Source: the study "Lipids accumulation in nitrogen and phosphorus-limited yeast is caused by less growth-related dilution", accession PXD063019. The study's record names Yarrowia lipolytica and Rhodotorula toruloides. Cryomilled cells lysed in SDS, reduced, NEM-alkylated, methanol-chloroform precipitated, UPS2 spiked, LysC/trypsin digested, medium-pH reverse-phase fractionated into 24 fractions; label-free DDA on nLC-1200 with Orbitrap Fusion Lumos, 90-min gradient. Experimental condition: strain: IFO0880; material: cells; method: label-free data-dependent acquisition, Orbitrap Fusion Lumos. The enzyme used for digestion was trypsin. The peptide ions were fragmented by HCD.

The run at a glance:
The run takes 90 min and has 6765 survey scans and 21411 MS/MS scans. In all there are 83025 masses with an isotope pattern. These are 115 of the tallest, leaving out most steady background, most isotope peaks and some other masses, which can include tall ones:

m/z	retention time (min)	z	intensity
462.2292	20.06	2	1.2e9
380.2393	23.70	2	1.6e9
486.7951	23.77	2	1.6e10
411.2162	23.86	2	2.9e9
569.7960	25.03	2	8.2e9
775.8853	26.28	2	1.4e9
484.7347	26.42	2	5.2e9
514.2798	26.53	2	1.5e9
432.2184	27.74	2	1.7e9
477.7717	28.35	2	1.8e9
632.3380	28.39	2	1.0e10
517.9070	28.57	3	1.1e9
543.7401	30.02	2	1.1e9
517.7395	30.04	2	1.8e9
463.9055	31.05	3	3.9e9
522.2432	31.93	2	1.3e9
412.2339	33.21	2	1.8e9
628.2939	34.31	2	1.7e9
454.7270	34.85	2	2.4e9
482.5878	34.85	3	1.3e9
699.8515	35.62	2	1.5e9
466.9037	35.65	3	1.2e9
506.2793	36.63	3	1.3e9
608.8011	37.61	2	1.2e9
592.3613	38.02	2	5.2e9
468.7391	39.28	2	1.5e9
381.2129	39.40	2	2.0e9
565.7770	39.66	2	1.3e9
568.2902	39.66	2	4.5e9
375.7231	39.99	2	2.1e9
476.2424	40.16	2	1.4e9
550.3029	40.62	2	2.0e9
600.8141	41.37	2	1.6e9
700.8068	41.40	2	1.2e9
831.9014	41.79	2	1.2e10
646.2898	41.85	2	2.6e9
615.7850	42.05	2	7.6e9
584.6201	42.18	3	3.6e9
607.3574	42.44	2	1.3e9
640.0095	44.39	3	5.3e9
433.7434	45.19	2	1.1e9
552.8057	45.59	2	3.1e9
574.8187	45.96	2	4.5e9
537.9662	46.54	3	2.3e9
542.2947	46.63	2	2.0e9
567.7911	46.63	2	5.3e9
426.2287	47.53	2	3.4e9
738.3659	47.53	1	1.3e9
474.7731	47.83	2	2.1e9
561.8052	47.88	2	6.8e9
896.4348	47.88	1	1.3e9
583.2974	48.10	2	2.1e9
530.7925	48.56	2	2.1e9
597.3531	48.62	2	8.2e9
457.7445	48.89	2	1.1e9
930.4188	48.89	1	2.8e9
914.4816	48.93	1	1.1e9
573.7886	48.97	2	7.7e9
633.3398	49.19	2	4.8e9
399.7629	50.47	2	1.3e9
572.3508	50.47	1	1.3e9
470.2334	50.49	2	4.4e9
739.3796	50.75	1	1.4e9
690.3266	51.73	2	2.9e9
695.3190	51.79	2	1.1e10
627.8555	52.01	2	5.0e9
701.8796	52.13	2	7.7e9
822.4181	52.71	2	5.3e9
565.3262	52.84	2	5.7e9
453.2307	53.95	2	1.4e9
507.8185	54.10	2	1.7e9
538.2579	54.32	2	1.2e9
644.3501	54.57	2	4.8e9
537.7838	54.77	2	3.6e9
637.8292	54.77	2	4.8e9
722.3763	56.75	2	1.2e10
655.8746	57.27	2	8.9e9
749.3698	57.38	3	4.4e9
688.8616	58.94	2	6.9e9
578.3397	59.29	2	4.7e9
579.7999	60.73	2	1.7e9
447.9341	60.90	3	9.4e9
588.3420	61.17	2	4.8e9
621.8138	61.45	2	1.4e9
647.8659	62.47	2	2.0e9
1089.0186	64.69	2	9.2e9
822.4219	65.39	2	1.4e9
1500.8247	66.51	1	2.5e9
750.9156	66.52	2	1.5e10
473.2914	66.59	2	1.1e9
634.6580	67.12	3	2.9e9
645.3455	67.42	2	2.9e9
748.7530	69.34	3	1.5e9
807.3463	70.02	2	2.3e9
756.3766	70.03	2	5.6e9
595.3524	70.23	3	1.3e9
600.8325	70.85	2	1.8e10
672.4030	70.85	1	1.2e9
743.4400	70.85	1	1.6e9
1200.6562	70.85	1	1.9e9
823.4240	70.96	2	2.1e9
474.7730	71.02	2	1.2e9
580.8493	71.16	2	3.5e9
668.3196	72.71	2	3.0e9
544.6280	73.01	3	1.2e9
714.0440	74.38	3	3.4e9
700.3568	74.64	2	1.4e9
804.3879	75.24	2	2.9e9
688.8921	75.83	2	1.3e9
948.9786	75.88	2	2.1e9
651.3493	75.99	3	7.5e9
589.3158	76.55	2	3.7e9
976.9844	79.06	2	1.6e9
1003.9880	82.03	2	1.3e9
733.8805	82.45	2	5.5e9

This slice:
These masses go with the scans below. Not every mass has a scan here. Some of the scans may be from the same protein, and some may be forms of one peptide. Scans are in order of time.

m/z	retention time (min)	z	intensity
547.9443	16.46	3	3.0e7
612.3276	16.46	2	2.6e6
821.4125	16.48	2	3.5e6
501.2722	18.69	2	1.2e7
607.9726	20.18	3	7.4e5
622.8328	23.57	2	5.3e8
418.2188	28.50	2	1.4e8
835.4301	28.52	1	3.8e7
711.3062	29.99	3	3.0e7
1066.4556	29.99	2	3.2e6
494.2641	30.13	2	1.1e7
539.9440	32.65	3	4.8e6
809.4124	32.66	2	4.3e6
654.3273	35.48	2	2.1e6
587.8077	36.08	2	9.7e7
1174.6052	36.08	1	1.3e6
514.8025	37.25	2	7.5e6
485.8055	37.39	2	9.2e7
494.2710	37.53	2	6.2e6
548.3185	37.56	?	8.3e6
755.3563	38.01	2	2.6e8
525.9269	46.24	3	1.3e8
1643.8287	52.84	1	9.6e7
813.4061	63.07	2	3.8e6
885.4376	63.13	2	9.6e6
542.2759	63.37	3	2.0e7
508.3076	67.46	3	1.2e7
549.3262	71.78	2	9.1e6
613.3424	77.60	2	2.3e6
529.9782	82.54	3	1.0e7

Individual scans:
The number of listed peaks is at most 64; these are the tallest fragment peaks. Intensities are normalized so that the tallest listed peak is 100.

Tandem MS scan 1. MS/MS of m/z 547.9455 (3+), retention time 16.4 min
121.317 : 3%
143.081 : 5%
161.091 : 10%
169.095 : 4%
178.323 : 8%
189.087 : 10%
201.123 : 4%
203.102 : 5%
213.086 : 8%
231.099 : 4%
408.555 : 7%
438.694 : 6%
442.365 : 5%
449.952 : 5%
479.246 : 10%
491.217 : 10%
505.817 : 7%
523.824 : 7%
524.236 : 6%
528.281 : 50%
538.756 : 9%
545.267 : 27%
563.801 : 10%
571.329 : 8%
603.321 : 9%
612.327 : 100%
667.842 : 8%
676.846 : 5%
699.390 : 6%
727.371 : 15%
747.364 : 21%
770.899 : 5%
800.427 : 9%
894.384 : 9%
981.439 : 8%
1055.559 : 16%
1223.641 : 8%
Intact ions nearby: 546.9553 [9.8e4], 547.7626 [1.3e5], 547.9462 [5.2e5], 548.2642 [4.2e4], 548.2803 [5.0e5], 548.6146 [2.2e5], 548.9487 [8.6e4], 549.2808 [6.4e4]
Annotated peaks:
ion	m/z
y6	571.33
y7	699.39
y8	800.43
y11	1055.56
y11++	528.28
y12++	563.80
y13	1223.64
y13++	612.33
y14++	676.85
y15++	727.37
b2	189.09
y13-H2O++	603.32
y14-H2O++	667.84
a2	161.09
internal-PA	169.10
internal-TE-CO	203.10
internal-TE-H2O	213.09
internal-TE	231.10
ID: TSTEPAPSATQGGRPGK
ID confidence: 0.99
Protein: Uncharacterized protein (FGENESH: predicted gene_5.73, A0A0K3CDJ5)

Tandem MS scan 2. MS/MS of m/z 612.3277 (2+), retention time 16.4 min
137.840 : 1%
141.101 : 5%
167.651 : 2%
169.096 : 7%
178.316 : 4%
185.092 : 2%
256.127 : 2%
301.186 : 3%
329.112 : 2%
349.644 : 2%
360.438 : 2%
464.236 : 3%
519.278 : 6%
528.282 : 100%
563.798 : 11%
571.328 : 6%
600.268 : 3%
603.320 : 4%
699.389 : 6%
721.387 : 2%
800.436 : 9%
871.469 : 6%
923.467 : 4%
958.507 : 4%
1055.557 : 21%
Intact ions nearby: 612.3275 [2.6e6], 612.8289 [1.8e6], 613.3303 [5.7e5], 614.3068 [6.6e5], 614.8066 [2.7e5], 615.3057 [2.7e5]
Relative to scan 1, the neutral mass is about 418.17 Da lighter. The two peak together, so the shorter may have broken off the longer in the ion source. Recurring here: that scan's y6, y7, y8, y11, y11++ and y12++.
Annotated peaks:
ion	m/z
y3	301.19
y6	571.33
y7	699.39
y8	800.44
y9	871.47
y10	958.51
y11	1055.56
y11++	528.28
y12++	563.80
b2	169.10
b10	923.47
y11-H2O++	519.28
a2	141.10
p-H2O++	603.32
internal-PS	185.09
internal-APS	256.13
ID: PAPSATQGGRPGK
ID confidence: 0.99
Protein: Uncharacterized protein (FGENESH: predicted gene_5.73, A0A0K3CDJ5)

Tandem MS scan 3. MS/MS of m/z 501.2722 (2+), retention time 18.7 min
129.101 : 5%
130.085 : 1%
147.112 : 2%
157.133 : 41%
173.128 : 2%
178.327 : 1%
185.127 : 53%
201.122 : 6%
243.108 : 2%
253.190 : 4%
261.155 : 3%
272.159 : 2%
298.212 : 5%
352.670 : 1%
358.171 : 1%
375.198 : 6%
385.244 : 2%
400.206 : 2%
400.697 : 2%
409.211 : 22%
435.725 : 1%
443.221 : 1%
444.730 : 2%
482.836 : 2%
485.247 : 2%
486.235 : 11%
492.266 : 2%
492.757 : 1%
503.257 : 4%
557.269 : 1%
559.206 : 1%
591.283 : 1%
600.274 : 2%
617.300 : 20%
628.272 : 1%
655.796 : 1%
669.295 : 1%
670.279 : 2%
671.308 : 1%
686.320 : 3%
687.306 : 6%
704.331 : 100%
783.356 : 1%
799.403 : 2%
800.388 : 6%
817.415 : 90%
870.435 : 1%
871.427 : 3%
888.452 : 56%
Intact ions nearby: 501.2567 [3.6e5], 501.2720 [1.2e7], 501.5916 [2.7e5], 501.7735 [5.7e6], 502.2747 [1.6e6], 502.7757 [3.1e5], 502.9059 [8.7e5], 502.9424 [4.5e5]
Annotated peaks:
ion	m/z
y1	147.11
y2	261.16
y3	375.20
y4	503.26
y5	617.30
y6	704.33
y6++	352.67
y7	817.42
y7++	409.21
y8	888.45
y8++	444.73
b2	185.13
b3	298.21
b4	385.24
y1-H2O	129.10
y1-NH3	130.09
y3-NH3	358.17
y4-H2O	485.25
y4-NH3	486.24
y5-NH3	600.27
y6-H2O	686.32
y6-NH3	687.31
y7-H2O	799.40
y7-NH3	800.39
y7-H2O++	400.21
y7-NH3++	400.70
y8-H2O	870.44
y8-NH3	871.43
y8-H2O++	435.73
a2	157.13
p-H2O++	492.27
p-NH3++	492.76
internal-IS-CO	173.13
internal-IS	201.12
internal-NQ	243.11
internal-AIS	272.16
internal-ISNQ	443.22
ID: IAISNQNNK
ID confidence: 0.99
Protein: ATPase, V1/A1 complex, subunit E (FGENESH: predicted gene_10.281, A0A0K3CKU5)

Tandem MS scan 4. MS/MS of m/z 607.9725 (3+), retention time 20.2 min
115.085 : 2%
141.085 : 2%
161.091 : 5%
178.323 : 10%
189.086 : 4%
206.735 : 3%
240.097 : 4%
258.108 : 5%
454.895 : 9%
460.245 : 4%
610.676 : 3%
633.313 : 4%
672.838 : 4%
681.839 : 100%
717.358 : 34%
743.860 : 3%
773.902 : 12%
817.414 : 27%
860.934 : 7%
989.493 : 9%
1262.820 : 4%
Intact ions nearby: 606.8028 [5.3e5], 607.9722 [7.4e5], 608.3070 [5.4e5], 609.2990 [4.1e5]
Annotated peaks:
ion	m/z
y13++	633.31
y14++	681.84
y15++	717.36
y16++	773.90
y17++	817.41
y18++	860.93
b2	189.09
b5	460.25
y14-H2O++	672.84
b3-H2O	258.11
a2	161.09
ID: TSSLAPSSAGSSAQGTTRR
ID confidence: 0.90
Protein: BY PROTMAP: gi|472585976|gb|EMS23518.1| NADPH:quinone reductase Zn-dependent oxidoreductase [Rhodosporidium toruloides NP11] gi|647395625|emb|CDR37196.1| RHTO0S02e11848g1_1 [Rhodosporidium toruloides] (FGENESH: predicted gene_5.171, A0A0K3CDY3)

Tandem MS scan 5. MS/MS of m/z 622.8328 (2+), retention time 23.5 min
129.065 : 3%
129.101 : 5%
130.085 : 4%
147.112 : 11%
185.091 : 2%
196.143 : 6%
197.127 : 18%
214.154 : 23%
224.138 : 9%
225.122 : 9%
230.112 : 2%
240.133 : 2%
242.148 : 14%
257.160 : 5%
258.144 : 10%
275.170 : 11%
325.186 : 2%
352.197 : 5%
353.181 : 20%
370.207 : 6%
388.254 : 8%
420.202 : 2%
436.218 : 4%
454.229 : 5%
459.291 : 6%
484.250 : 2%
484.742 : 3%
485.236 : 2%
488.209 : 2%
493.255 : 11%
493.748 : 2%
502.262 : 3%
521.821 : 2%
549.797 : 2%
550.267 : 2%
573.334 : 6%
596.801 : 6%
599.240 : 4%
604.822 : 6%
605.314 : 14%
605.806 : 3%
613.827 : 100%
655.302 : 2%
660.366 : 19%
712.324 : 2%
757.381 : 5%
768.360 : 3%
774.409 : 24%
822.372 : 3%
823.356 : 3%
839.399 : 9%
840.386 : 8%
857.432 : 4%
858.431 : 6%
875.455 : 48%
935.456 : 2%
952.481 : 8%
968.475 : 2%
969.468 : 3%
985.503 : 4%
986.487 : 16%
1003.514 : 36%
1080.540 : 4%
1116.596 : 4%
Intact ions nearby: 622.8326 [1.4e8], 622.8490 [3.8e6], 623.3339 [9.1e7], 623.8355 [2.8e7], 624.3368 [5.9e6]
Annotated peaks:
ion	m/z
y1	147.11
y2	275.17
y3	388.25
y4	459.29
y5	573.33
y6	660.37
y7	774.41
y8	875.46
y9	1003.51
y9++	502.26
y10	1116.60
b2	242.15
b3	370.21
y1-H2O	129.10
y1-NH3	130.09
y2-H2O	257.16
y2-NH3	258.14
y7-NH3	757.38
y8-NH3	858.43
y9-H2O	985.50
y9-NH3	986.49
y9-H2O++	493.26
y9-NH3++	493.75
y10-H2O++	549.80
b2-H2O	224.14
b2-NH3	225.12
b3-H2O	352.20
b3-NH3	353.18
b4-NH3	454.23
b6-NH3	655.30
b7-H2O	768.36
b8-H2O	839.40
b8-NH3	840.39
b9-H2O	952.48
b10-H2O	1080.54
a2	214.15
p-H2O++	613.83
internal-QT	230.11
ID: QLQTNSNALQK
ID confidence: 0.99
Protein: BY PROTMAP: gi|342320639|gb|EGU12578.1| Hob3p [Rhodotorula glutinis ATCC 204091] (FGENESH: predicted gene_1.128, A0A0K3C6I6)

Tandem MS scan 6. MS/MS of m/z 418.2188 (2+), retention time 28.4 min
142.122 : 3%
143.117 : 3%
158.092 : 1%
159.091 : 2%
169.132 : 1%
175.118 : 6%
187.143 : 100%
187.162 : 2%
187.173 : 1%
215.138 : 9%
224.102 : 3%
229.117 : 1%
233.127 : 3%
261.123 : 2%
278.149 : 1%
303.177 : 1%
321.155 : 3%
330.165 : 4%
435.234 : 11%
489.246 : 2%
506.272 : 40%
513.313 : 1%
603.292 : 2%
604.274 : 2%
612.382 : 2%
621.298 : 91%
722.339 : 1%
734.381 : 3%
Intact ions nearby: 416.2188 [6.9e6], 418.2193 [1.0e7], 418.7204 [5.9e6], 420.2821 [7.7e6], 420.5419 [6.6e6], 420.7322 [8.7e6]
Annotated peaks:
ion	m/z
y1	175.12
y3	435.23
y4	506.27
y5	621.30
y6	734.38
b2	215.14
b3	330.17
y1-NH3	158.09
y2-NH3	321.16
y4-NH3	489.25
y5-H2O	603.29
y5-NH3	604.27
a2	187.14
internal-ID	229.12
internal-PY-CO	233.13
internal-PY	261.12
ID: TIDAPYR
ID confidence: 0.90
Protein: BY PROTMAP: gi|342320639|gb|EGU12578.1| Hob3p [Rhodotorula glutinis ATCC 204091] (FGENESH: predicted gene_1.128, A0A0K3C6I6)

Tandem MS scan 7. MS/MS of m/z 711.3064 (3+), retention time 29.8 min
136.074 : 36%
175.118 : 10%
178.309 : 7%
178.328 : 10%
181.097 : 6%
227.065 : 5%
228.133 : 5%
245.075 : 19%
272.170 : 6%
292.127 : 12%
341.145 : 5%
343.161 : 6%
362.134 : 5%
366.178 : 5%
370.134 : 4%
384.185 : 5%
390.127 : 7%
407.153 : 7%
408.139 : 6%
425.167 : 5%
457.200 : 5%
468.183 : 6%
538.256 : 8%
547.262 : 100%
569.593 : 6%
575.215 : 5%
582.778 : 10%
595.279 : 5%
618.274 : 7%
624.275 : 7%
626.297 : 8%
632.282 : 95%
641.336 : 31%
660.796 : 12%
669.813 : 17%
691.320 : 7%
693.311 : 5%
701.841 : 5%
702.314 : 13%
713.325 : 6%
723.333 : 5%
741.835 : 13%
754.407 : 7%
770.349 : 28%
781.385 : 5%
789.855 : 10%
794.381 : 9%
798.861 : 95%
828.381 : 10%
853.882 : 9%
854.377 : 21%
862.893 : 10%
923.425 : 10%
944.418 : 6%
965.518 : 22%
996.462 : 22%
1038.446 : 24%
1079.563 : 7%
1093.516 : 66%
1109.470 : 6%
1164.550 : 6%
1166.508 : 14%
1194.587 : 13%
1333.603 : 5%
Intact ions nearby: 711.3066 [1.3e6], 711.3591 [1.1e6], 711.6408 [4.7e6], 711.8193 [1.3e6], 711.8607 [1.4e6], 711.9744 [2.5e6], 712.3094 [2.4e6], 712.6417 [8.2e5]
Annotated peaks:
ion	m/z
y1	175.12
y6	691.32
y7	828.38
y9	996.46
y10	1093.52
y10++	547.26
y11	1164.55
y11++	582.78
y12++	626.30
y13++	669.81
y14++	713.33
y15++	741.84
y16++	770.35
y17++	798.86
y18++	862.89
y19++	944.42
b2	245.08
b3	408.14
y10-H2O++	538.26
y13-H2O++	660.80
y17-H2O++	789.86
y18-H2O++	853.88
y18-NH3++	854.38
b2-H2O	227.07
b3-H2O	390.13
b5-H2O	575.22
internal-YQ	292.13
internal-SSAP	343.16
internal-DYQ	407.15
immonium Y	136.07
ID: EDYQGGGSSSAPPAHTWGGDR
ID confidence: 0.99
Protein: Required for respiratory growth protein 9, mitochondrial (FGENESH: predicted gene_18.74, A0A0K3CS48)

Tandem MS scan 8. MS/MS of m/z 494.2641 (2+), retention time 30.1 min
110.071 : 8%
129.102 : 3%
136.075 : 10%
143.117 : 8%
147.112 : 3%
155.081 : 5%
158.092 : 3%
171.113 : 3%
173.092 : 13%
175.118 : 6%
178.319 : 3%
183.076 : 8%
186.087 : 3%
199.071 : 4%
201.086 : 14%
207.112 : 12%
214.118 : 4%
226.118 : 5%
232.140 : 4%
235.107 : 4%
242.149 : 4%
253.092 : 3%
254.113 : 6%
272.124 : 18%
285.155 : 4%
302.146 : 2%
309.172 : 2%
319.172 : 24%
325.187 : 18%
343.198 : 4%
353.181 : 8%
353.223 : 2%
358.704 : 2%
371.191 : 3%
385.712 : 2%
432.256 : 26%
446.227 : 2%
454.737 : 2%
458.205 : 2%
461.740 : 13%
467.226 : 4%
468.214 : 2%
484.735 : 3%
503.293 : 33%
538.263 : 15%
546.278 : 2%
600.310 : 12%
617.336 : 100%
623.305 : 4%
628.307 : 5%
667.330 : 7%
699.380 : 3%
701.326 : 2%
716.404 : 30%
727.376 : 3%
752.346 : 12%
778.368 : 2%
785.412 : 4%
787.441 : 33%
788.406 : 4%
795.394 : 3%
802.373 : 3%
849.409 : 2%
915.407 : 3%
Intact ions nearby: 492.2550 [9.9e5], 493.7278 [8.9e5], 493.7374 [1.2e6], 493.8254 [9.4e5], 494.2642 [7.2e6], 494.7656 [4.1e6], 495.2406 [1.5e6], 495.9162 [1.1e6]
Annotated peaks:
ion	m/z
y1	175.12
y2	232.14
y3	319.17
y4	432.26
y5	503.29
y6	617.34
y6++	309.17
y7	716.40
y7++	358.70
y8	787.44
b2	201.09
b3	272.12
b4	371.19
y1-NH3	158.09
y3-NH3	302.15
y6-NH3	600.31
y7-NH3	699.38
y8-NH3++	385.71
b2-H2O	183.08
b3-H2O	254.11
b4-H2O	353.18
b5-H2O	467.23
b6-H2O	538.26
b9-H2O	795.39
a2	173.09
a4	343.20
internal-AV-CO	143.12
internal-AV	171.11
internal-NA	186.09
internal-VN	214.12
internal-AAV	242.15
internal-AVN	285.16
ID: EAAVNALSGR
ID confidence: 0.99
Protein: Exocyst complex component Sec10-domain containing protein (AAT19DRAFT_13923, A0A2T0AA71)

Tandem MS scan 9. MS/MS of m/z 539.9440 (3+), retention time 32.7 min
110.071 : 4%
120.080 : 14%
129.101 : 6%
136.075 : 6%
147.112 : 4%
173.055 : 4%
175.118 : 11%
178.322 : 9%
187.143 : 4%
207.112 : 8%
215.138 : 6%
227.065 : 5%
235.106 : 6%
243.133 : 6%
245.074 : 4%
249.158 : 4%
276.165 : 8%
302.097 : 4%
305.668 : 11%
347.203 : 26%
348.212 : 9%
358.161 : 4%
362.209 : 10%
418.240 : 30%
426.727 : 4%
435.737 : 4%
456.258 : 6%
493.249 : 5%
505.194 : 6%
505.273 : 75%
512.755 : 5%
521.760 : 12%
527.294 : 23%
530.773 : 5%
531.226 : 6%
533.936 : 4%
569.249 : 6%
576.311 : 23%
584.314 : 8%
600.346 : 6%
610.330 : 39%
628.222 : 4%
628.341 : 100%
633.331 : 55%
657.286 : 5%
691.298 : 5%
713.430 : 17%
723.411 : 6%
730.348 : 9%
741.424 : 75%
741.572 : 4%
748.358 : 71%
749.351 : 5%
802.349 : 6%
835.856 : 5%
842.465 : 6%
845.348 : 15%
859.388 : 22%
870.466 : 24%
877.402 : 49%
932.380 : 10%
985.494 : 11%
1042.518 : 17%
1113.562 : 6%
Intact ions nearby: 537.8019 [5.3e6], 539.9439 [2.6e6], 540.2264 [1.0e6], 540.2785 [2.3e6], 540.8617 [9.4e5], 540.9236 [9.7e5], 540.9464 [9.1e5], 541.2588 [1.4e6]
Annotated peaks:
ion	m/z
y1	175.12
y2	276.17
y3	347.20
y4	418.24
y5	505.27
y6	576.31
y7	633.33
y8	748.36
y9	877.40
b4	456.26
b5	527.29
b6	628.34
b7	741.42
b8	870.47
b8++	435.74
b9	985.49
b9++	493.25
b10	1042.52
b10++	521.76
b11	1113.56
y8-H2O	730.35
y9-H2O	859.39
b6-H2O	610.33
b6-H2O++	305.67
b7-H2O	723.41
b7-H2O++	362.21
b8-H2O++	426.73
b10-H2O++	512.76
a6	600.35
a7	713.43
p-H2O+++	533.94
internal-DG	173.06
internal-TI-CO	187.14
internal-TI	215.14
internal-ED-H2O	227.07
internal-LE	243.13
internal-ED	245.07
internal-EDG	302.10
internal-IED	358.16
ID: RLEGATIEDGASAATR
ID confidence: 0.99
Protein: Proteophosphoglycan ppg4 (AAT19DRAFT_9243, A0A2T0AJI3)

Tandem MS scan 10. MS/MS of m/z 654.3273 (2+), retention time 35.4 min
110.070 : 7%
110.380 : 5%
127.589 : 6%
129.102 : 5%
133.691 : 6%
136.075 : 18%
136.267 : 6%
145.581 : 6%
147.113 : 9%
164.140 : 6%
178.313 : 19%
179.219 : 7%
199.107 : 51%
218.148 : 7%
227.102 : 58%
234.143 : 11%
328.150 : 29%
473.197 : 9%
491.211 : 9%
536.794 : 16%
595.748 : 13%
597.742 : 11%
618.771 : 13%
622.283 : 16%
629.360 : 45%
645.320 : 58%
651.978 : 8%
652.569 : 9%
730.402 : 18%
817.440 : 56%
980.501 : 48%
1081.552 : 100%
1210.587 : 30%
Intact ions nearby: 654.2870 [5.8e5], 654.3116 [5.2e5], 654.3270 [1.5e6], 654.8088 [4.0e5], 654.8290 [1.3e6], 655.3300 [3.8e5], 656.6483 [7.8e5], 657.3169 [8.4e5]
Annotated peaks:
ion	m/z
y1	147.11
y2	234.14
y6	629.36
y7	730.40
y8	817.44
y9	980.50
y10	1081.55
y11	1210.59
b2	227.10
b3	328.15
b4	491.21
y1-H2O	129.10
b4-H2O	473.20
a2	199.11
p-H2O++	645.32
immonium Y	136.08
ID: PETYSTPNLASK
ID confidence: 0.99
Protein: Required for respiratory growth protein 9, mitochondrial (FGENESH: predicted gene_18.74, A0A0K3CS48)

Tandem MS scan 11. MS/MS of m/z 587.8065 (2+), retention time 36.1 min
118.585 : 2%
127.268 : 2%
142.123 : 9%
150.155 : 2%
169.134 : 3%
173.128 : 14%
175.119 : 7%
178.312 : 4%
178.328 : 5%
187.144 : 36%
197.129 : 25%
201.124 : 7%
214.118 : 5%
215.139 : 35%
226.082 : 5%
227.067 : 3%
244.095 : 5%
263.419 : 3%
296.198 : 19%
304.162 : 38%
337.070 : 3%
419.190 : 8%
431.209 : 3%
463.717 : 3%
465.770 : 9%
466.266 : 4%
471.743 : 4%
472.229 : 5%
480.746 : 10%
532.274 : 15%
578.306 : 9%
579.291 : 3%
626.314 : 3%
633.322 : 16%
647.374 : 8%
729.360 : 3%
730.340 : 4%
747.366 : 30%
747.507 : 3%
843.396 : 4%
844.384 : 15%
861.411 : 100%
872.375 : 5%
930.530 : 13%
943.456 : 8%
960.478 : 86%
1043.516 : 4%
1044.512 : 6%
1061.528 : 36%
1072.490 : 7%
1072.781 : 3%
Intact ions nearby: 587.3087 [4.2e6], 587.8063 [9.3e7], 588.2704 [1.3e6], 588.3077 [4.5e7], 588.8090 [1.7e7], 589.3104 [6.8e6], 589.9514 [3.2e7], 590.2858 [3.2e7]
Annotated peaks:
ion	m/z
y1	175.12
y2	304.16
y3	419.19
y4	532.27
y5	633.32
y6	747.37
y7	861.41
y7++	431.21
y8	960.48
y8++	480.75
y9	1061.53
b2	215.14
y6-H2O	729.36
y6-NH3	730.34
y7-H2O	843.40
y7-NH3	844.38
y8-NH3	943.46
y8-NH3++	472.23
y9-H2O	1043.52
b2-H2O	197.13
b3-H2O	296.20
b6-NH3	626.31
a2	187.14
p-NH3++	579.29
internal-TV-CO	173.13
internal-TV	201.12
internal-VN	214.12
y9-H2O 13C	1044.51
ID: ITVNNTLDER
ID confidence: 0.99
Protein: ATPase, V1/A1 complex, subunit E (FGENESH: predicted gene_10.281, A0A0K3CKU5)

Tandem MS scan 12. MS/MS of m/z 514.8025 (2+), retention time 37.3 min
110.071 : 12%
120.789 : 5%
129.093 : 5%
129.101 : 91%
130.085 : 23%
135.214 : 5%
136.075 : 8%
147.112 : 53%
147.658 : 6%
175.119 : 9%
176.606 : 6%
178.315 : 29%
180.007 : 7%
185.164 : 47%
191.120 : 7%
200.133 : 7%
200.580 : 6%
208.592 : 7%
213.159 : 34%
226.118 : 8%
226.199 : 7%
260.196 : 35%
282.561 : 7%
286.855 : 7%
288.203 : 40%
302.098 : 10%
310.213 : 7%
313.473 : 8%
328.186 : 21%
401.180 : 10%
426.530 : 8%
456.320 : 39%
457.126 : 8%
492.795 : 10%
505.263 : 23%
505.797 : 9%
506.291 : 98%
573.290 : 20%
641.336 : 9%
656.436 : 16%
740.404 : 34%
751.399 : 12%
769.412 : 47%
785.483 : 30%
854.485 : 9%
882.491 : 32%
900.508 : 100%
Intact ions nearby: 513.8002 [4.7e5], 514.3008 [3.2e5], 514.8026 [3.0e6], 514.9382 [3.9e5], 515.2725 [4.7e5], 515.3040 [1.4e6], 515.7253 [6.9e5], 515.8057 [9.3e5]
Annotated peaks:
ion	m/z
y1	147.11
y2	260.20
y4	456.32
y6	656.44
y7	785.48
y8	900.51
b5	573.29
b7	769.41
b8	882.49
y1-H2O	129.10
y1-NH3	130.09
b2-H2O	226.12
b7-H2O	751.40
p-H2O++	505.80
p-NH3++	506.29
internal-VI-CO	185.16
internal-VI	213.16
internal-LPV	310.21
ID: KDESLPVIK
ID confidence: 0.99
Protein: Uncharacterized protein (FGENESH: predicted gene_5.73, A0A0K3CDJ5)

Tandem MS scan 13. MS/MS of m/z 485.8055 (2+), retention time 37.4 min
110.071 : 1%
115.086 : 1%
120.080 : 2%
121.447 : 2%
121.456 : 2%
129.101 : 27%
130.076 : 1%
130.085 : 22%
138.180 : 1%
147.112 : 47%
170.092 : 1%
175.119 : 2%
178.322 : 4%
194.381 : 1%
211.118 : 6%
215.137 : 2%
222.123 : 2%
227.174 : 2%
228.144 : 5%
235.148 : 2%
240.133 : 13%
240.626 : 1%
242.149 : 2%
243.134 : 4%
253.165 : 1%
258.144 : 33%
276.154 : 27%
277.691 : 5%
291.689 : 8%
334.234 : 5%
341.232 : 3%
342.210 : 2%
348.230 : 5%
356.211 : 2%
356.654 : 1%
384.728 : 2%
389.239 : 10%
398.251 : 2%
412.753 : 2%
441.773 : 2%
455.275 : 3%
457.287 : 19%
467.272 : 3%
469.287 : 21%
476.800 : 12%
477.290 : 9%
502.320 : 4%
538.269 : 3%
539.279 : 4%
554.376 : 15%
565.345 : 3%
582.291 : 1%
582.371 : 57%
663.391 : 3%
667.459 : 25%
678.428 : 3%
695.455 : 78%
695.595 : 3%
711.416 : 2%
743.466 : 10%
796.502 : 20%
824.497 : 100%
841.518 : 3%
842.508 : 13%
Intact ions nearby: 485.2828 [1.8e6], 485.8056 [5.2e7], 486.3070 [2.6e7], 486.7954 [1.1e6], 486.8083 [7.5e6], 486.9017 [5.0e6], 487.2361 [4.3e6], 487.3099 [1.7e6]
Annotated peaks:
ion	m/z
y1	147.11
y2	276.15
y3	389.24
y4	502.32
y6	743.47
b2	228.14
b3	341.23
b4	469.29
b4++	235.15
b5	582.37
b5++	291.69
b6	695.46
b6++	348.23
b7	824.50
b7++	412.75
y1-H2O	129.10
y1-NH3	130.09
y2-H2O	258.14
y7-NH3++	441.77
b2-NH3	211.12
b5-NH3	565.35
b6-NH3	678.43
a5	554.38
a6	667.46
a7	796.50
p-H2O++	476.80
p-NH3++	477.29
internal-LE-CO	215.14
internal-LL	227.17
internal-LQ	242.15
internal-LE	243.13
internal-RLQ	398.25
ID: ARLQLLEK
ID confidence: 0.90
Protein: ATPase, V1/A1 complex, subunit E (FGENESH: predicted gene_10.281, A0A0K3CKU5)

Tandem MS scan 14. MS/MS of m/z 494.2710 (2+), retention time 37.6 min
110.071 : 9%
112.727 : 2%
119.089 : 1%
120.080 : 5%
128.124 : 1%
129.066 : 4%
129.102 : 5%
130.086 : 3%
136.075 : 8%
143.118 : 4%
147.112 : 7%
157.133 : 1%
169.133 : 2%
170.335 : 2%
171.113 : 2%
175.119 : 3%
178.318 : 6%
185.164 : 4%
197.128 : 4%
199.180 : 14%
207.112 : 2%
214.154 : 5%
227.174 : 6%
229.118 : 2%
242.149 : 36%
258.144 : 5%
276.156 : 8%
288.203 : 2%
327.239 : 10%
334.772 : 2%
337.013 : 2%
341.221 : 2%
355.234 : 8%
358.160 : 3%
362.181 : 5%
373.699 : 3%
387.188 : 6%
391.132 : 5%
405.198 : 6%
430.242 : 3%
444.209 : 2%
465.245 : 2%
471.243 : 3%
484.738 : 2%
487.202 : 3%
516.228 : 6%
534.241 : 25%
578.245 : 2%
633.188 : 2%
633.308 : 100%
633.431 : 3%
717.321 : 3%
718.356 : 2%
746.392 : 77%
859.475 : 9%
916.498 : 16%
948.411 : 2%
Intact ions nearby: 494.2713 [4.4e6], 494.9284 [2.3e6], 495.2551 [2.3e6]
Annotated peaks:
ion	m/z
y1	147.11
y2	276.16
y3	405.20
y4	534.24
y5	633.31
y6	746.39
y6++	373.70
y7	859.48
y7++	430.24
y8	916.50
b2	129.07
b3	242.15
b4	355.23
y1-H2O	129.10
y1-NH3	130.09
y2-H2O	258.14
y3-H2O	387.19
y4-H2O	516.23
a3	214.15
a4	327.24
internal-GL-CO	143.12
internal-GL	171.11
internal-LI-CO	199.18
internal-LI	227.17
internal-VE	229.12
internal-VEE	358.16
internal-IVEE	471.24
internal-VEEE	487.20
ID: AGLIVEEEK
ID confidence: 0.99
Protein: BY PROTMAP: gi|342320639|gb|EGU12578.1| Hob3p [Rhodotorula glutinis ATCC 204091] (FGENESH: predicted gene_1.128, A0A0K3C6I6)

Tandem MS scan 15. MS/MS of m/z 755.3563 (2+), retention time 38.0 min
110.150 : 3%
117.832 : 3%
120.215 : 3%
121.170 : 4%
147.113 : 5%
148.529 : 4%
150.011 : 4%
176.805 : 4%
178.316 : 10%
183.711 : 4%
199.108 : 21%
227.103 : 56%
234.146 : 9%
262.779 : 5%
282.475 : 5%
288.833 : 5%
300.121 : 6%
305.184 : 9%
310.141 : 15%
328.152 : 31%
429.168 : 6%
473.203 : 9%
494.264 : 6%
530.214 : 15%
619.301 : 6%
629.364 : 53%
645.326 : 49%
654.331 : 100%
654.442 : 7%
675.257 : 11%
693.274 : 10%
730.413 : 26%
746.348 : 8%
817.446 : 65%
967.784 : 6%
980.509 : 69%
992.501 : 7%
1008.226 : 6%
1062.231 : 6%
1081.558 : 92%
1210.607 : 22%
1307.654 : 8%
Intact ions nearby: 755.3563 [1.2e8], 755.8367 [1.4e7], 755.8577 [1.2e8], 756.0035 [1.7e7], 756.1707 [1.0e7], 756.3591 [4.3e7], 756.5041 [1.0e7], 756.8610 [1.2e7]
Relative to scan 10, this peptide measures about 202.06 Da heavier. Recurring here: that scan's y1, y2, y6, y7, y8, y9, y10 and y11. Moved by the same mass: scan 10's b2 to 429.17 (b4 here), b3 to 530.21 (b5 here), b4 to 693.27 (b6 here).
Annotated peaks:
ion	m/z
y1	147.11
y2	234.15
y3	305.18
y6	629.36
y7	730.41
y8	817.45
y9	980.51
y10	1081.56
y11	1210.61
y12	1307.65
y12++	654.33
b3	300.12
b4	429.17
b5	530.21
b6	693.27
y12-H2O++	645.33
internal-TP	199.11
internal-PE	227.10
internal-PET-H2O	310.14
internal-PET	328.15
ID: SDPETYSTPNLASK
ID confidence: 0.99
Protein: Required for respiratory growth protein 9, mitochondrial (FGENESH: predicted gene_18.74, A0A0K3CS48)

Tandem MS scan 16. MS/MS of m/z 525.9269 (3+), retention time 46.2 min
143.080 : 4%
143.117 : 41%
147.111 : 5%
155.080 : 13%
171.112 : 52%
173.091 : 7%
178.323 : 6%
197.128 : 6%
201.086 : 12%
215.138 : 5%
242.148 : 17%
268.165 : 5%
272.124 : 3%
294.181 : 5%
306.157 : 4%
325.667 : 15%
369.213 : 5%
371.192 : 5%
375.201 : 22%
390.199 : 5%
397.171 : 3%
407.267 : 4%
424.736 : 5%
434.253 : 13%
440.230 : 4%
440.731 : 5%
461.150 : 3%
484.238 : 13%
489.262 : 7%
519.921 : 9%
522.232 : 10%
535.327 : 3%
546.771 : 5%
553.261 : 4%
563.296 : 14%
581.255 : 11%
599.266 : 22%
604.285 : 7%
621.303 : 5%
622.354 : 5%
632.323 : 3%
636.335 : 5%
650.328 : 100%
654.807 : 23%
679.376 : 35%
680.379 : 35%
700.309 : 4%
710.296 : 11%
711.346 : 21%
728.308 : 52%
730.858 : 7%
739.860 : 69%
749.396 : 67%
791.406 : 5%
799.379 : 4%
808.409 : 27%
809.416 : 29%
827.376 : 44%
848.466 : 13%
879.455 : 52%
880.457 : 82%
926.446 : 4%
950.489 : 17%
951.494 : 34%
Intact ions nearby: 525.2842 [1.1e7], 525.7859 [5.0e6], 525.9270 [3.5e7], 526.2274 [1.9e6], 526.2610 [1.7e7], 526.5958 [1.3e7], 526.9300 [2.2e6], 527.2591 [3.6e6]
Annotated peaks:
ion	m/z
y1	147.11
y3	434.25
y4	563.30
y5	650.33
y5++	325.67
y6	749.40
y6++	375.20
y7	848.47
y7++	424.74
y8++	489.26
y9++	546.77
y10++	604.29
y11++	654.81
y12++	711.35
y13++	739.86
b2	155.08
b3	268.17
b4	369.21
b5	484.24
b6	599.27
b7	728.31
b8	827.38
b9	926.45
y5-H2O	632.32
y13-H2O++	730.86
b6-H2O	581.26
b7-H2O	710.30
a7	700.31
a8	799.38
p-H2O+++	519.92
internal-GL-CO	143.12
internal-GL	171.11
internal-LT-H2O	197.13
internal-LT	215.14
internal-TDDE	461.15
ID: PGLTDDEVVSEMRK
ID confidence: 0.99
Protein: ATPase, V1/A1 complex, subunit E (FGENESH: predicted gene_10.281, A0A0K3CKU5)

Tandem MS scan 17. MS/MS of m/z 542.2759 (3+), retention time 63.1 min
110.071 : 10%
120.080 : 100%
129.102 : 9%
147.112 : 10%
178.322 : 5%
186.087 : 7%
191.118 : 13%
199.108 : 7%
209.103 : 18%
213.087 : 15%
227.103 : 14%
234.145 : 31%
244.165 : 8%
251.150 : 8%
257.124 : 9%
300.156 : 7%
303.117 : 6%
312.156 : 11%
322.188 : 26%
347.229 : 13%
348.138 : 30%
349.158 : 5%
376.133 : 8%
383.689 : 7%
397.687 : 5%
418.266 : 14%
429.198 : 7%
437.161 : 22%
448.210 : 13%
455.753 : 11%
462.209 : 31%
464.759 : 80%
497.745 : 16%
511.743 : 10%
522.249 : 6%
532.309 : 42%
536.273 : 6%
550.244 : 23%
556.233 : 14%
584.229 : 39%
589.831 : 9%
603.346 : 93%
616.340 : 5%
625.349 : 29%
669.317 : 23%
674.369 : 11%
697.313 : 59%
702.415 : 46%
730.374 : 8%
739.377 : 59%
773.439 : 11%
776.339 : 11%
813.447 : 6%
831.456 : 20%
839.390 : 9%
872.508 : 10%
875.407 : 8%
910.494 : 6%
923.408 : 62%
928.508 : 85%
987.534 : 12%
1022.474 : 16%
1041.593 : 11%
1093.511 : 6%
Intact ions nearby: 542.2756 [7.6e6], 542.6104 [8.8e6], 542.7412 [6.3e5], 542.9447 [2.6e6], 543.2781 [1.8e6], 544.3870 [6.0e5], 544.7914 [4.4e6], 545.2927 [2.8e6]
Annotated peaks:
ion	m/z
y1	147.11
y2	234.15
y3	347.23
y4	418.27
y5	532.31
y6	603.35
y7	702.42
y8	831.46
y9	928.51
y9++	464.76
y10	1041.59
y11++	589.83
y12++	625.35
y13++	739.38
b2	376.13
b4	584.23
b5	697.31
b5++	349.16
b6++	397.69
b7	923.41
b7++	462.21
b8	1022.47
b8++	511.74
b9	1093.51
y1-H2O	129.10
y8-H2O	813.45
y9-H2O	910.49
y9-H2O++	455.75
y12-H2O++	616.34
y13-H2O++	730.37
a2	348.14
a4	556.23
a5	669.32
p-H2O+++	536.27
internal-AN	186.09
internal-PE-CO	199.11
internal-AH	209.10
internal-PE	227.10
internal-HL	251.15
internal-ANA	257.12
internal-EVA	300.16
internal-AHL	322.19
internal-C[+125.0477]AH	437.16
internal-C[+125.0477]AHL	550.24
immonium H	110.07
immonium F	120.08
ID: FC[+125.0477]AHLPEVANAISK
ID confidence: 0.99
Protein: BY PROTMAP: gi|342320639|gb|EGU12578.1| Hob3p [Rhodotorula glutinis ATCC 204091] (FGENESH: predicted gene_1.128, A0A0K3C6I6)

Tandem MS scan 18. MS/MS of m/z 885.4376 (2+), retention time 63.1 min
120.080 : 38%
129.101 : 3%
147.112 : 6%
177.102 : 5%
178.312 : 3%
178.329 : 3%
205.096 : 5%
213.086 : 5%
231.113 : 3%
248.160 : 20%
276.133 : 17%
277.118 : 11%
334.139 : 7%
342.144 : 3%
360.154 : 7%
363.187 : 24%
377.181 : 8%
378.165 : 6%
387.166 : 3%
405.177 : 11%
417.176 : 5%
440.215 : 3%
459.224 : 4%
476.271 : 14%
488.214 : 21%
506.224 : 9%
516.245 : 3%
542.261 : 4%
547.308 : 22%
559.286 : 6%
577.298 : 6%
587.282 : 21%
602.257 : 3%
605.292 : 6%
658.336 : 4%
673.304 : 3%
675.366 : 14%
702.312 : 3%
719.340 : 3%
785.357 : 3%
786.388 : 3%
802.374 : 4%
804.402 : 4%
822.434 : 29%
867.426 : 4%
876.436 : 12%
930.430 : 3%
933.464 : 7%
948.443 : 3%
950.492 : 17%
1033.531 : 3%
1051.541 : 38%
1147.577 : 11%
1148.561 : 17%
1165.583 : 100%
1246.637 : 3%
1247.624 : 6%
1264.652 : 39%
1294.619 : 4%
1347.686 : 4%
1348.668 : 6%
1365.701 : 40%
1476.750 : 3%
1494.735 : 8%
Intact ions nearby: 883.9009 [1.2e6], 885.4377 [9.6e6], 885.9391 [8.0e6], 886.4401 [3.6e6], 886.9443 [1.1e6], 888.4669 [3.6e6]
Annotated peaks:
ion	m/z
y1	147.11
y2	248.16
y3	363.19
y4	476.27
y5	547.31
y6	675.37
y7	822.43
y8	950.49
y9	1051.54
y10	1165.58
y11	1264.65
y12	1365.70
y13	1494.74
b3	276.13
b4	405.18
b5	506.22
b6	605.29
b7	719.34
b9	948.44
y1-H2O	129.10
y6-NH3	658.34
y8-NH3	933.46
y9-H2O	1033.53
y10-H2O	1147.58
y10-NH3	1148.56
y11-H2O	1246.64
y11-NH3	1247.62
y12-H2O	1347.69
y12-NH3	1348.67
b4-H2O	387.17
b5-H2O	488.21
b6-H2O	587.28
b7-NH3	702.31
b8-H2O	802.37
b9-H2O	930.43
a4	377.18
a6	577.30
p-H2O++	876.44
internal-GF-CO	177.10
internal-GF	205.10
internal-FE	277.12
internal-GFE	334.14
internal-FET-H2O	360.15
internal-FET	378.17
immonium F	120.08
ID: AGFETVNTQFQALDTK
ID confidence: 0.99
Protein: Exocyst complex component Sec10-domain containing protein (AAT19DRAFT_13923, A0A2T0AA71)

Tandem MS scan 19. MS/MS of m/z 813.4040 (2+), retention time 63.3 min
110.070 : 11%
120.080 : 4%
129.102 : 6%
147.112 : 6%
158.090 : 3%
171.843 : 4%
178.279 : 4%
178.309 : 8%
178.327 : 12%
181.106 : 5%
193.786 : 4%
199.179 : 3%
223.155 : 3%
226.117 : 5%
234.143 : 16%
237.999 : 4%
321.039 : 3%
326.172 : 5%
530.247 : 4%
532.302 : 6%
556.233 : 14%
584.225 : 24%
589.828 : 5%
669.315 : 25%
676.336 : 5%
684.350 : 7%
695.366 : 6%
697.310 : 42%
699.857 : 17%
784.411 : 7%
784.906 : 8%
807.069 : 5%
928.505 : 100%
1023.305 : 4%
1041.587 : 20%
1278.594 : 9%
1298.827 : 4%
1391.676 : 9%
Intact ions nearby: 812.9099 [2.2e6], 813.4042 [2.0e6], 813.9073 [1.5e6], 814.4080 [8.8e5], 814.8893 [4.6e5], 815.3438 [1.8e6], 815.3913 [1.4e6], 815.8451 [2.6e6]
Annotated peaks:
ion	m/z
y1	147.11
y2	234.14
y5	532.30
y9	928.51
y10	1041.59
y11++	589.83
b4	584.23
b5	697.31
b11	1278.59
b12	1391.68
y1-H2O	129.10
a4	556.23
a5	669.32
internal-PEV	326.17
immonium H	110.07
immonium F	120.08
ID: FC[+125.0477]AHLPEVANAISK selected as M+1
ID confidence: 0.90
Protein: BY PROTMAP: gi|342320639|gb|EGU12578.1| Hob3p [Rhodotorula glutinis ATCC 204091] (FGENESH: predicted gene_1.128, A0A0K3C6I6)

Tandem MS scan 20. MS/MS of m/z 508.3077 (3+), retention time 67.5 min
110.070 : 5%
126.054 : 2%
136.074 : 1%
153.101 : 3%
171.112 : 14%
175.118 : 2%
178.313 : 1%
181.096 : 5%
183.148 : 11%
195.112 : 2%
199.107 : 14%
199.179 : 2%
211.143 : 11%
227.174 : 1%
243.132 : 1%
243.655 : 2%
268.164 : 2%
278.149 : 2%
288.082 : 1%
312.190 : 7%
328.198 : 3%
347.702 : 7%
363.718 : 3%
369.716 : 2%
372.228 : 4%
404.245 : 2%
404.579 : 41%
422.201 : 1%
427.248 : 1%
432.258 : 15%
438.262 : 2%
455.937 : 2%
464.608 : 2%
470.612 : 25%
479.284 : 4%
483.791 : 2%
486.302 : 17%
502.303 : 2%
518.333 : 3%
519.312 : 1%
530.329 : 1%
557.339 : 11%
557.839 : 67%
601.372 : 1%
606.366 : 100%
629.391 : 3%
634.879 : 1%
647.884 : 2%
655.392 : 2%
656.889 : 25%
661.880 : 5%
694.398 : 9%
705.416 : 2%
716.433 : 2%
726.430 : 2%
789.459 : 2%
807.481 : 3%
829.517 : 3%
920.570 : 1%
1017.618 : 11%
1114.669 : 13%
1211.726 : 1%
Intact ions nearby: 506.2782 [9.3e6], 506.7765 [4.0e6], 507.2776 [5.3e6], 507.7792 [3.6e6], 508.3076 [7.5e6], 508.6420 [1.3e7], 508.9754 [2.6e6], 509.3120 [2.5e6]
Annotated peaks:
ion	m/z
y1	175.12
y4	486.30
y4++	243.66
y5	557.34
y6	694.40
y6++	347.70
y7	807.48
y7++	404.25
y8	920.57
y9	1017.62
y10	1114.67
y10++	557.84
y11	1211.73
y11++	606.37
y11+++	404.58
y12++	656.89
y12+++	438.26
y13++	705.42
y13+++	470.61
b2	211.14
b3	312.19
b7	716.43
b8	829.52
b9++	483.79
b10++	519.31
y12-H2O++	647.88
a2	183.15
p-H2O+++	502.30
internal-PT-CO	171.11
internal-PT-H2O	181.10
internal-PP	195.11
internal-PT	199.11
internal-IL-CO	199.18
internal-IL	227.17
internal-PPPIL	518.33
internal-PPPILH	655.39
immonium H	110.07
ID: LPTPPPILHAPTLR
ID confidence: 0.99
Protein: Transcription factor IIIC, subunit 5 (FGENESH: predicted gene_9.281, A0A0K3CH79)

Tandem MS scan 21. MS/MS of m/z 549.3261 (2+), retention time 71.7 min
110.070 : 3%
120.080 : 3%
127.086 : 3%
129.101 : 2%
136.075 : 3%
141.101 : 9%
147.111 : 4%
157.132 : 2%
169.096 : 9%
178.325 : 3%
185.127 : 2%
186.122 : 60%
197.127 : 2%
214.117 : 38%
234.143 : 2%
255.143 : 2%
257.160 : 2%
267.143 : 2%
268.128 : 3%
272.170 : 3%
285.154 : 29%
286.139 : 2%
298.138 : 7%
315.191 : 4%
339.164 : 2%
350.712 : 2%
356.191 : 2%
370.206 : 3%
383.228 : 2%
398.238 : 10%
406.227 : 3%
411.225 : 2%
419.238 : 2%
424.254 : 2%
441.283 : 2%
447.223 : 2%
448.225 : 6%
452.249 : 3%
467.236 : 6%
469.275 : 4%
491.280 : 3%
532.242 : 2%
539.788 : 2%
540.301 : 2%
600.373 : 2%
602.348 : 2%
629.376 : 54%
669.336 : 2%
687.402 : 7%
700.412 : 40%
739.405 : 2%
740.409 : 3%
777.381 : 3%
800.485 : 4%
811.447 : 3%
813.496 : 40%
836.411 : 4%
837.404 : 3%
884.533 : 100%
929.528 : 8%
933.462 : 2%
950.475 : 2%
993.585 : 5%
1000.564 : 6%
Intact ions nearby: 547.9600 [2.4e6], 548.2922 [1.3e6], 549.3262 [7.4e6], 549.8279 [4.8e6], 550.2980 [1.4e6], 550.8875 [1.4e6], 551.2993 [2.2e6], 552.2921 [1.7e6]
Annotated peaks:
ion	m/z
y2	272.17
y3	419.24
y5	629.38
y5++	315.19
y6	700.41
y6++	350.71
y7	813.50
y8	884.53
b2	214.12
b3	285.15
b4	398.24
b5	469.28
y2-NH3	255.14
b3-H2O	267.14
b3-NH3	268.13
b5-NH3	452.25
a2	186.12
a3	257.16
a5	441.28
internal-AP-CO	141.10
internal-AL-CO	157.13
internal-AP	169.10
internal-AL	185.13
immonium F	120.08
ID: NVALAPLFPR
ID confidence: 0.99
Protein: BY PROTMAP: gi|472585976|gb|EMS23518.1| NADPH:quinone reductase Zn-dependent oxidoreductase [Rhodosporidium toruloides NP11] gi|647395625|emb|CDR37196.1| RHTO0S02e11848g1_1 [Rhodosporidium toruloides] (FGENESH: predicted gene_5.171, A0A0K3CDY3)

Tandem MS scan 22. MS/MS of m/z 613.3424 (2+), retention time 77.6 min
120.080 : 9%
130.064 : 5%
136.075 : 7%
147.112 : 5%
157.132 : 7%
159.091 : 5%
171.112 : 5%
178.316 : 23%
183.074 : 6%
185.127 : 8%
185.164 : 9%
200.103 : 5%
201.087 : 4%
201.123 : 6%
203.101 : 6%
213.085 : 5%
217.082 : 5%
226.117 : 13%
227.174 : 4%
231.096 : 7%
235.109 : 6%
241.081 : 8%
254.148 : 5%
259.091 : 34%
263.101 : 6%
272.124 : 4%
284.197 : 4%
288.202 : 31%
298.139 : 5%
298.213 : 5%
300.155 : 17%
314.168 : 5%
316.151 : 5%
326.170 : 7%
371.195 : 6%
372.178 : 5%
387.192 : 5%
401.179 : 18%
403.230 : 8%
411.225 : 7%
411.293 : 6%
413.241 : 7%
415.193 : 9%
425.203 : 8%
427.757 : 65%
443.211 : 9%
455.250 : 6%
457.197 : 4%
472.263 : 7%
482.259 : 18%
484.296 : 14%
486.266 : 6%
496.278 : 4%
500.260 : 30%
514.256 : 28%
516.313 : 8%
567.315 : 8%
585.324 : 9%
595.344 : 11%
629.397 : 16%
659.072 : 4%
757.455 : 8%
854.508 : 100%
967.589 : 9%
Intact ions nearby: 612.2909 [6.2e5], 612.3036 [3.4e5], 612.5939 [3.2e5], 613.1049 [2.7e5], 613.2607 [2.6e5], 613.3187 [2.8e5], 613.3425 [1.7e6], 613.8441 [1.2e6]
Annotated peaks:
ion	m/z
y2	288.20
y3	403.23
y4	516.31
y5	629.40
y6	757.46
y7	854.51
y7++	427.76
y8	967.59
y8++	484.30
b2	259.09
b3	372.18
b2-H2O	241.08
a2	231.10
internal-PQ	226.12
internal-LL	227.17
internal-PQLLD	567.32
ID: EELPQLLDLR
ID confidence: 0.98
Protein: BY PROTMAP: gi|342320639|gb|EGU12578.1| Hob3p [Rhodotorula glutinis ATCC 204091] (FGENESH: predicted gene_1.128, A0A0K3C6I6)

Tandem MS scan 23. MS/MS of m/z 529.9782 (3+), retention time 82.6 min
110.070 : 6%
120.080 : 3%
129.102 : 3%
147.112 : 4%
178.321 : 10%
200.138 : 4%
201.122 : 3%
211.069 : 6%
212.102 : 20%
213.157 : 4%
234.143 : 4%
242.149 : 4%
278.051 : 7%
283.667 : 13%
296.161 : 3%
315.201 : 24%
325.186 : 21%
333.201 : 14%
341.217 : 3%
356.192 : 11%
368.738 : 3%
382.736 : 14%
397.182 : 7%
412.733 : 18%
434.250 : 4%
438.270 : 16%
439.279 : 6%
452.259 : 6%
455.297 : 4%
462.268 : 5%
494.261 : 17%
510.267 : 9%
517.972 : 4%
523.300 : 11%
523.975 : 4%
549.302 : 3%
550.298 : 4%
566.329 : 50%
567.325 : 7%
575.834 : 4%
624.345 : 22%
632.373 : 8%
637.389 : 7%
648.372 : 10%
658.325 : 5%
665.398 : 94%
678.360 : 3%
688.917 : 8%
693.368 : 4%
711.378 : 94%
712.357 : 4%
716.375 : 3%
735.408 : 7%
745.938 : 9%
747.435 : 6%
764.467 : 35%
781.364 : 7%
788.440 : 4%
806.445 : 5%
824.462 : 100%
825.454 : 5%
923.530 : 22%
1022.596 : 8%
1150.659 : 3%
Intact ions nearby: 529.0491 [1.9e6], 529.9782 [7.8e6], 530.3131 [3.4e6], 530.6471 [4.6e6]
Annotated peaks:
ion	m/z
y1	147.11
y3	315.20
y4	452.26
y5	523.30
y6	624.35
y7	711.38
y7++	356.19
y8	824.46
y8++	412.73
y9	923.53
y9++	462.27
y10	1022.60
y11	1150.66
y11++	575.83
y12++	632.37
y13++	688.92
y14++	745.94
b2	212.10
b3	325.19
b4	438.27
b5	566.33
b6	665.40
b7	764.47
y1-H2O	129.10
y2-H2O	200.14
y2-NH3	201.12
y4-H2O	434.25
y7-H2O	693.37
y8-H2O	806.45
y11-NH3++	567.33
b5-NH3	549.30
b6-NH3	648.37
b7-NH3	747.44
p-H2O+++	523.98
internal-VL	213.16
internal-IQ	242.15
internal-NII	341.22
internal-STAH	397.18
immonium H	110.07
ID: PNIIQVVLSTAHPAK
ID confidence: 0.99
Protein: threonine synthase (RHTO0S_09e07316g, A0A061BCG8)

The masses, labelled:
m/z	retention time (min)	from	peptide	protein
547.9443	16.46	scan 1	TSTEPAPSATQGGRPGK	Uncharacterized protein (A0A0K3CDJ5)
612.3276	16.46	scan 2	PAPSATQGGRPGK	Uncharacterized protein (A0A0K3CDJ5)
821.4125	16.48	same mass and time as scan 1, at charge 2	TSTEPAPSATQGGRPGK	Uncharacterized protein (A0A0K3CDJ5)
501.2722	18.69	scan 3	IAISNQNNK	ATPase, V1/A1 complex, subunit E (A0A0K3CKU5)
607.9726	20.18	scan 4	TSSLAPSSAGSSAQGTTRR	BY PROTMAP: gi|472585976|gb|EMS23518.1| NADPH:quinone reductase Zn-dependent oxidoreductase [Rhodosporidium toruloides NP11] gi|647395625|emb|CDR37196.1| RHTO0S02e11848g1_1 [Rhodosporidium toruloides] (A0A0K3CDY3)
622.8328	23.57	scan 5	QLQTNSNALQK	BY PROTMAP: gi|342320639|gb|EGU12578.1| Hob3p [Rhodotorula glutinis ATCC 204091] (A0A0K3C6I6)
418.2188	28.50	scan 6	TIDAPYR	BY PROTMAP: gi|342320639|gb|EGU12578.1| Hob3p [Rhodotorula glutinis ATCC 204091] (A0A0K3C6I6)
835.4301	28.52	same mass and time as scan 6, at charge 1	TIDAPYR	BY PROTMAP: gi|342320639|gb|EGU12578.1| Hob3p [Rhodotorula glutinis ATCC 204091] (A0A0K3C6I6)
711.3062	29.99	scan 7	EDYQGGGSSSAPPAHTWGGDR	Required for respiratory growth protein 9, mitochondrial (A0A0K3CS48)
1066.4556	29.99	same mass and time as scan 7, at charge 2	EDYQGGGSSSAPPAHTWGGDR	Required for respiratory growth protein 9, mitochondrial (A0A0K3CS48)
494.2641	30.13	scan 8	EAAVNALSGR	Exocyst complex component Sec10-domain containing protein (A0A2T0AA71)
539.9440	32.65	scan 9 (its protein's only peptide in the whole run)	RLEGATIEDGASAATR	Proteophosphoglycan ppg4 (A0A2T0AJI3) (rests on one peptide)
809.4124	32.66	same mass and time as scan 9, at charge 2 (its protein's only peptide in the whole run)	RLEGATIEDGASAATR	Proteophosphoglycan ppg4 (A0A2T0AJI3) (rests on one peptide)
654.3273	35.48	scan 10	PETYSTPNLASK	Required for respiratory growth protein 9, mitochondrial (A0A0K3CS48)
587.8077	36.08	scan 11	ITVNNTLDER	ATPase, V1/A1 complex, subunit E (A0A0K3CKU5)
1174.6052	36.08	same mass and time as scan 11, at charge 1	ITVNNTLDER	ATPase, V1/A1 complex, subunit E (A0A0K3CKU5)
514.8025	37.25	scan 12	KDESLPVIK	Uncharacterized protein (A0A0K3CDJ5)
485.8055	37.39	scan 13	ARLQLLEK	ATPase, V1/A1 complex, subunit E (A0A0K3CKU5)
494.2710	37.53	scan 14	AGLIVEEEK	BY PROTMAP: gi|342320639|gb|EGU12578.1| Hob3p [Rhodotorula glutinis ATCC 204091] (A0A0K3C6I6)
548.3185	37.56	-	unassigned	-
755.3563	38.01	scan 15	SDPETYSTPNLASK	Required for respiratory growth protein 9, mitochondrial (A0A0K3CS48)
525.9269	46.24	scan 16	PGLTDDEVVSEMRK	ATPase, V1/A1 complex, subunit E (A0A0K3CKU5)
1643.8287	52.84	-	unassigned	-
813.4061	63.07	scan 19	FC[+125.0477]AHLPEVANAISK selected as M+1	BY PROTMAP: gi|342320639|gb|EGU12578.1| Hob3p [Rhodotorula glutinis ATCC 204091] (A0A0K3C6I6)
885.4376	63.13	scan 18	AGFETVNTQFQALDTK	Exocyst complex component Sec10-domain containing protein (A0A2T0AA71)
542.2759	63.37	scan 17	FC[+125.0477]AHLPEVANAISK	BY PROTMAP: gi|342320639|gb|EGU12578.1| Hob3p [Rhodotorula glutinis ATCC 204091] (A0A0K3C6I6)
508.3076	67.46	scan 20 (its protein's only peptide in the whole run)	LPTPPPILHAPTLR	Transcription factor IIIC, subunit 5 (A0A0K3CH79) (rests on one peptide)
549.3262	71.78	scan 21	NVALAPLFPR	BY PROTMAP: gi|472585976|gb|EMS23518.1| NADPH:quinone reductase Zn-dependent oxidoreductase [Rhodosporidium toruloides NP11] gi|647395625|emb|CDR37196.1| RHTO0S02e11848g1_1 [Rhodosporidium toruloides] (A0A0K3CDY3)
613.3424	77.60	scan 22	EELPQLLDLR	BY PROTMAP: gi|342320639|gb|EGU12578.1| Hob3p [Rhodotorula glutinis ATCC 204091] (A0A0K3C6I6)
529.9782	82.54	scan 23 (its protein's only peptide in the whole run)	PNIIQVVLSTAHPAK	threonine synthase (A0A061BCG8) (rests on one peptide)

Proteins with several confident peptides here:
- Scans 1, 2 and 12: 3 peptides of Uncharacterized protein (FGENESH: predicted gene_5.73, A0A0K3CDJ5). These scans cover residues 511-527 and 966-974 of its 1440 residues.
- Scans 3, 11, 13 and 16: 4 peptides of ATPase, V1/A1 complex, subunit E (FGENESH: predicted gene_10.281, A0A0K3CKU5). These scans cover residues 2-15, 71-87 and 187-196 of its 223 residues.
- Scans 4 and 21: 2 peptides of BY PROTMAP: gi|472585976|gb|EMS23518.1| NADPH:quinone reductase Zn-dependent oxidoreductase [Rhodosporidium toruloides NP11] gi|647395625|emb|CDR37196.1| RHTO0S02e11848g1_1 [Rhodosporidium toruloides] (FGENESH: predicted gene_5.171, A0A0K3CDY3). These scans cover residues 690-708 and 821-830 of its 1359 residues.
- Scans 5, 6, 14, 17, 19 and 22: 5 peptides of BY PROTMAP: gi|342320639|gb|EGU12578.1| Hob3p [Rhodotorula glutinis ATCC 204091] (FGENESH: predicted gene_1.128, A0A0K3C6I6). These scans cover residues 41-51, 106-112, 122-135, 185-194 and 951-959 of its 983 residues.
- Scans 7, 10 and 15: 3 peptides of Required for respiratory growth protein 9, mitochondrial (FGENESH: predicted gene_18.74, A0A0K3CS48). These scans cover residues 298-311 and 355-375 of its 514 residues.
- Scans 8 and 18: 2 peptides of Exocyst complex component Sec10-domain containing protein (AAT19DRAFT_13923, A0A2T0AA71). These scans cover residues 113-128 and 760-769 of its 1071 residues.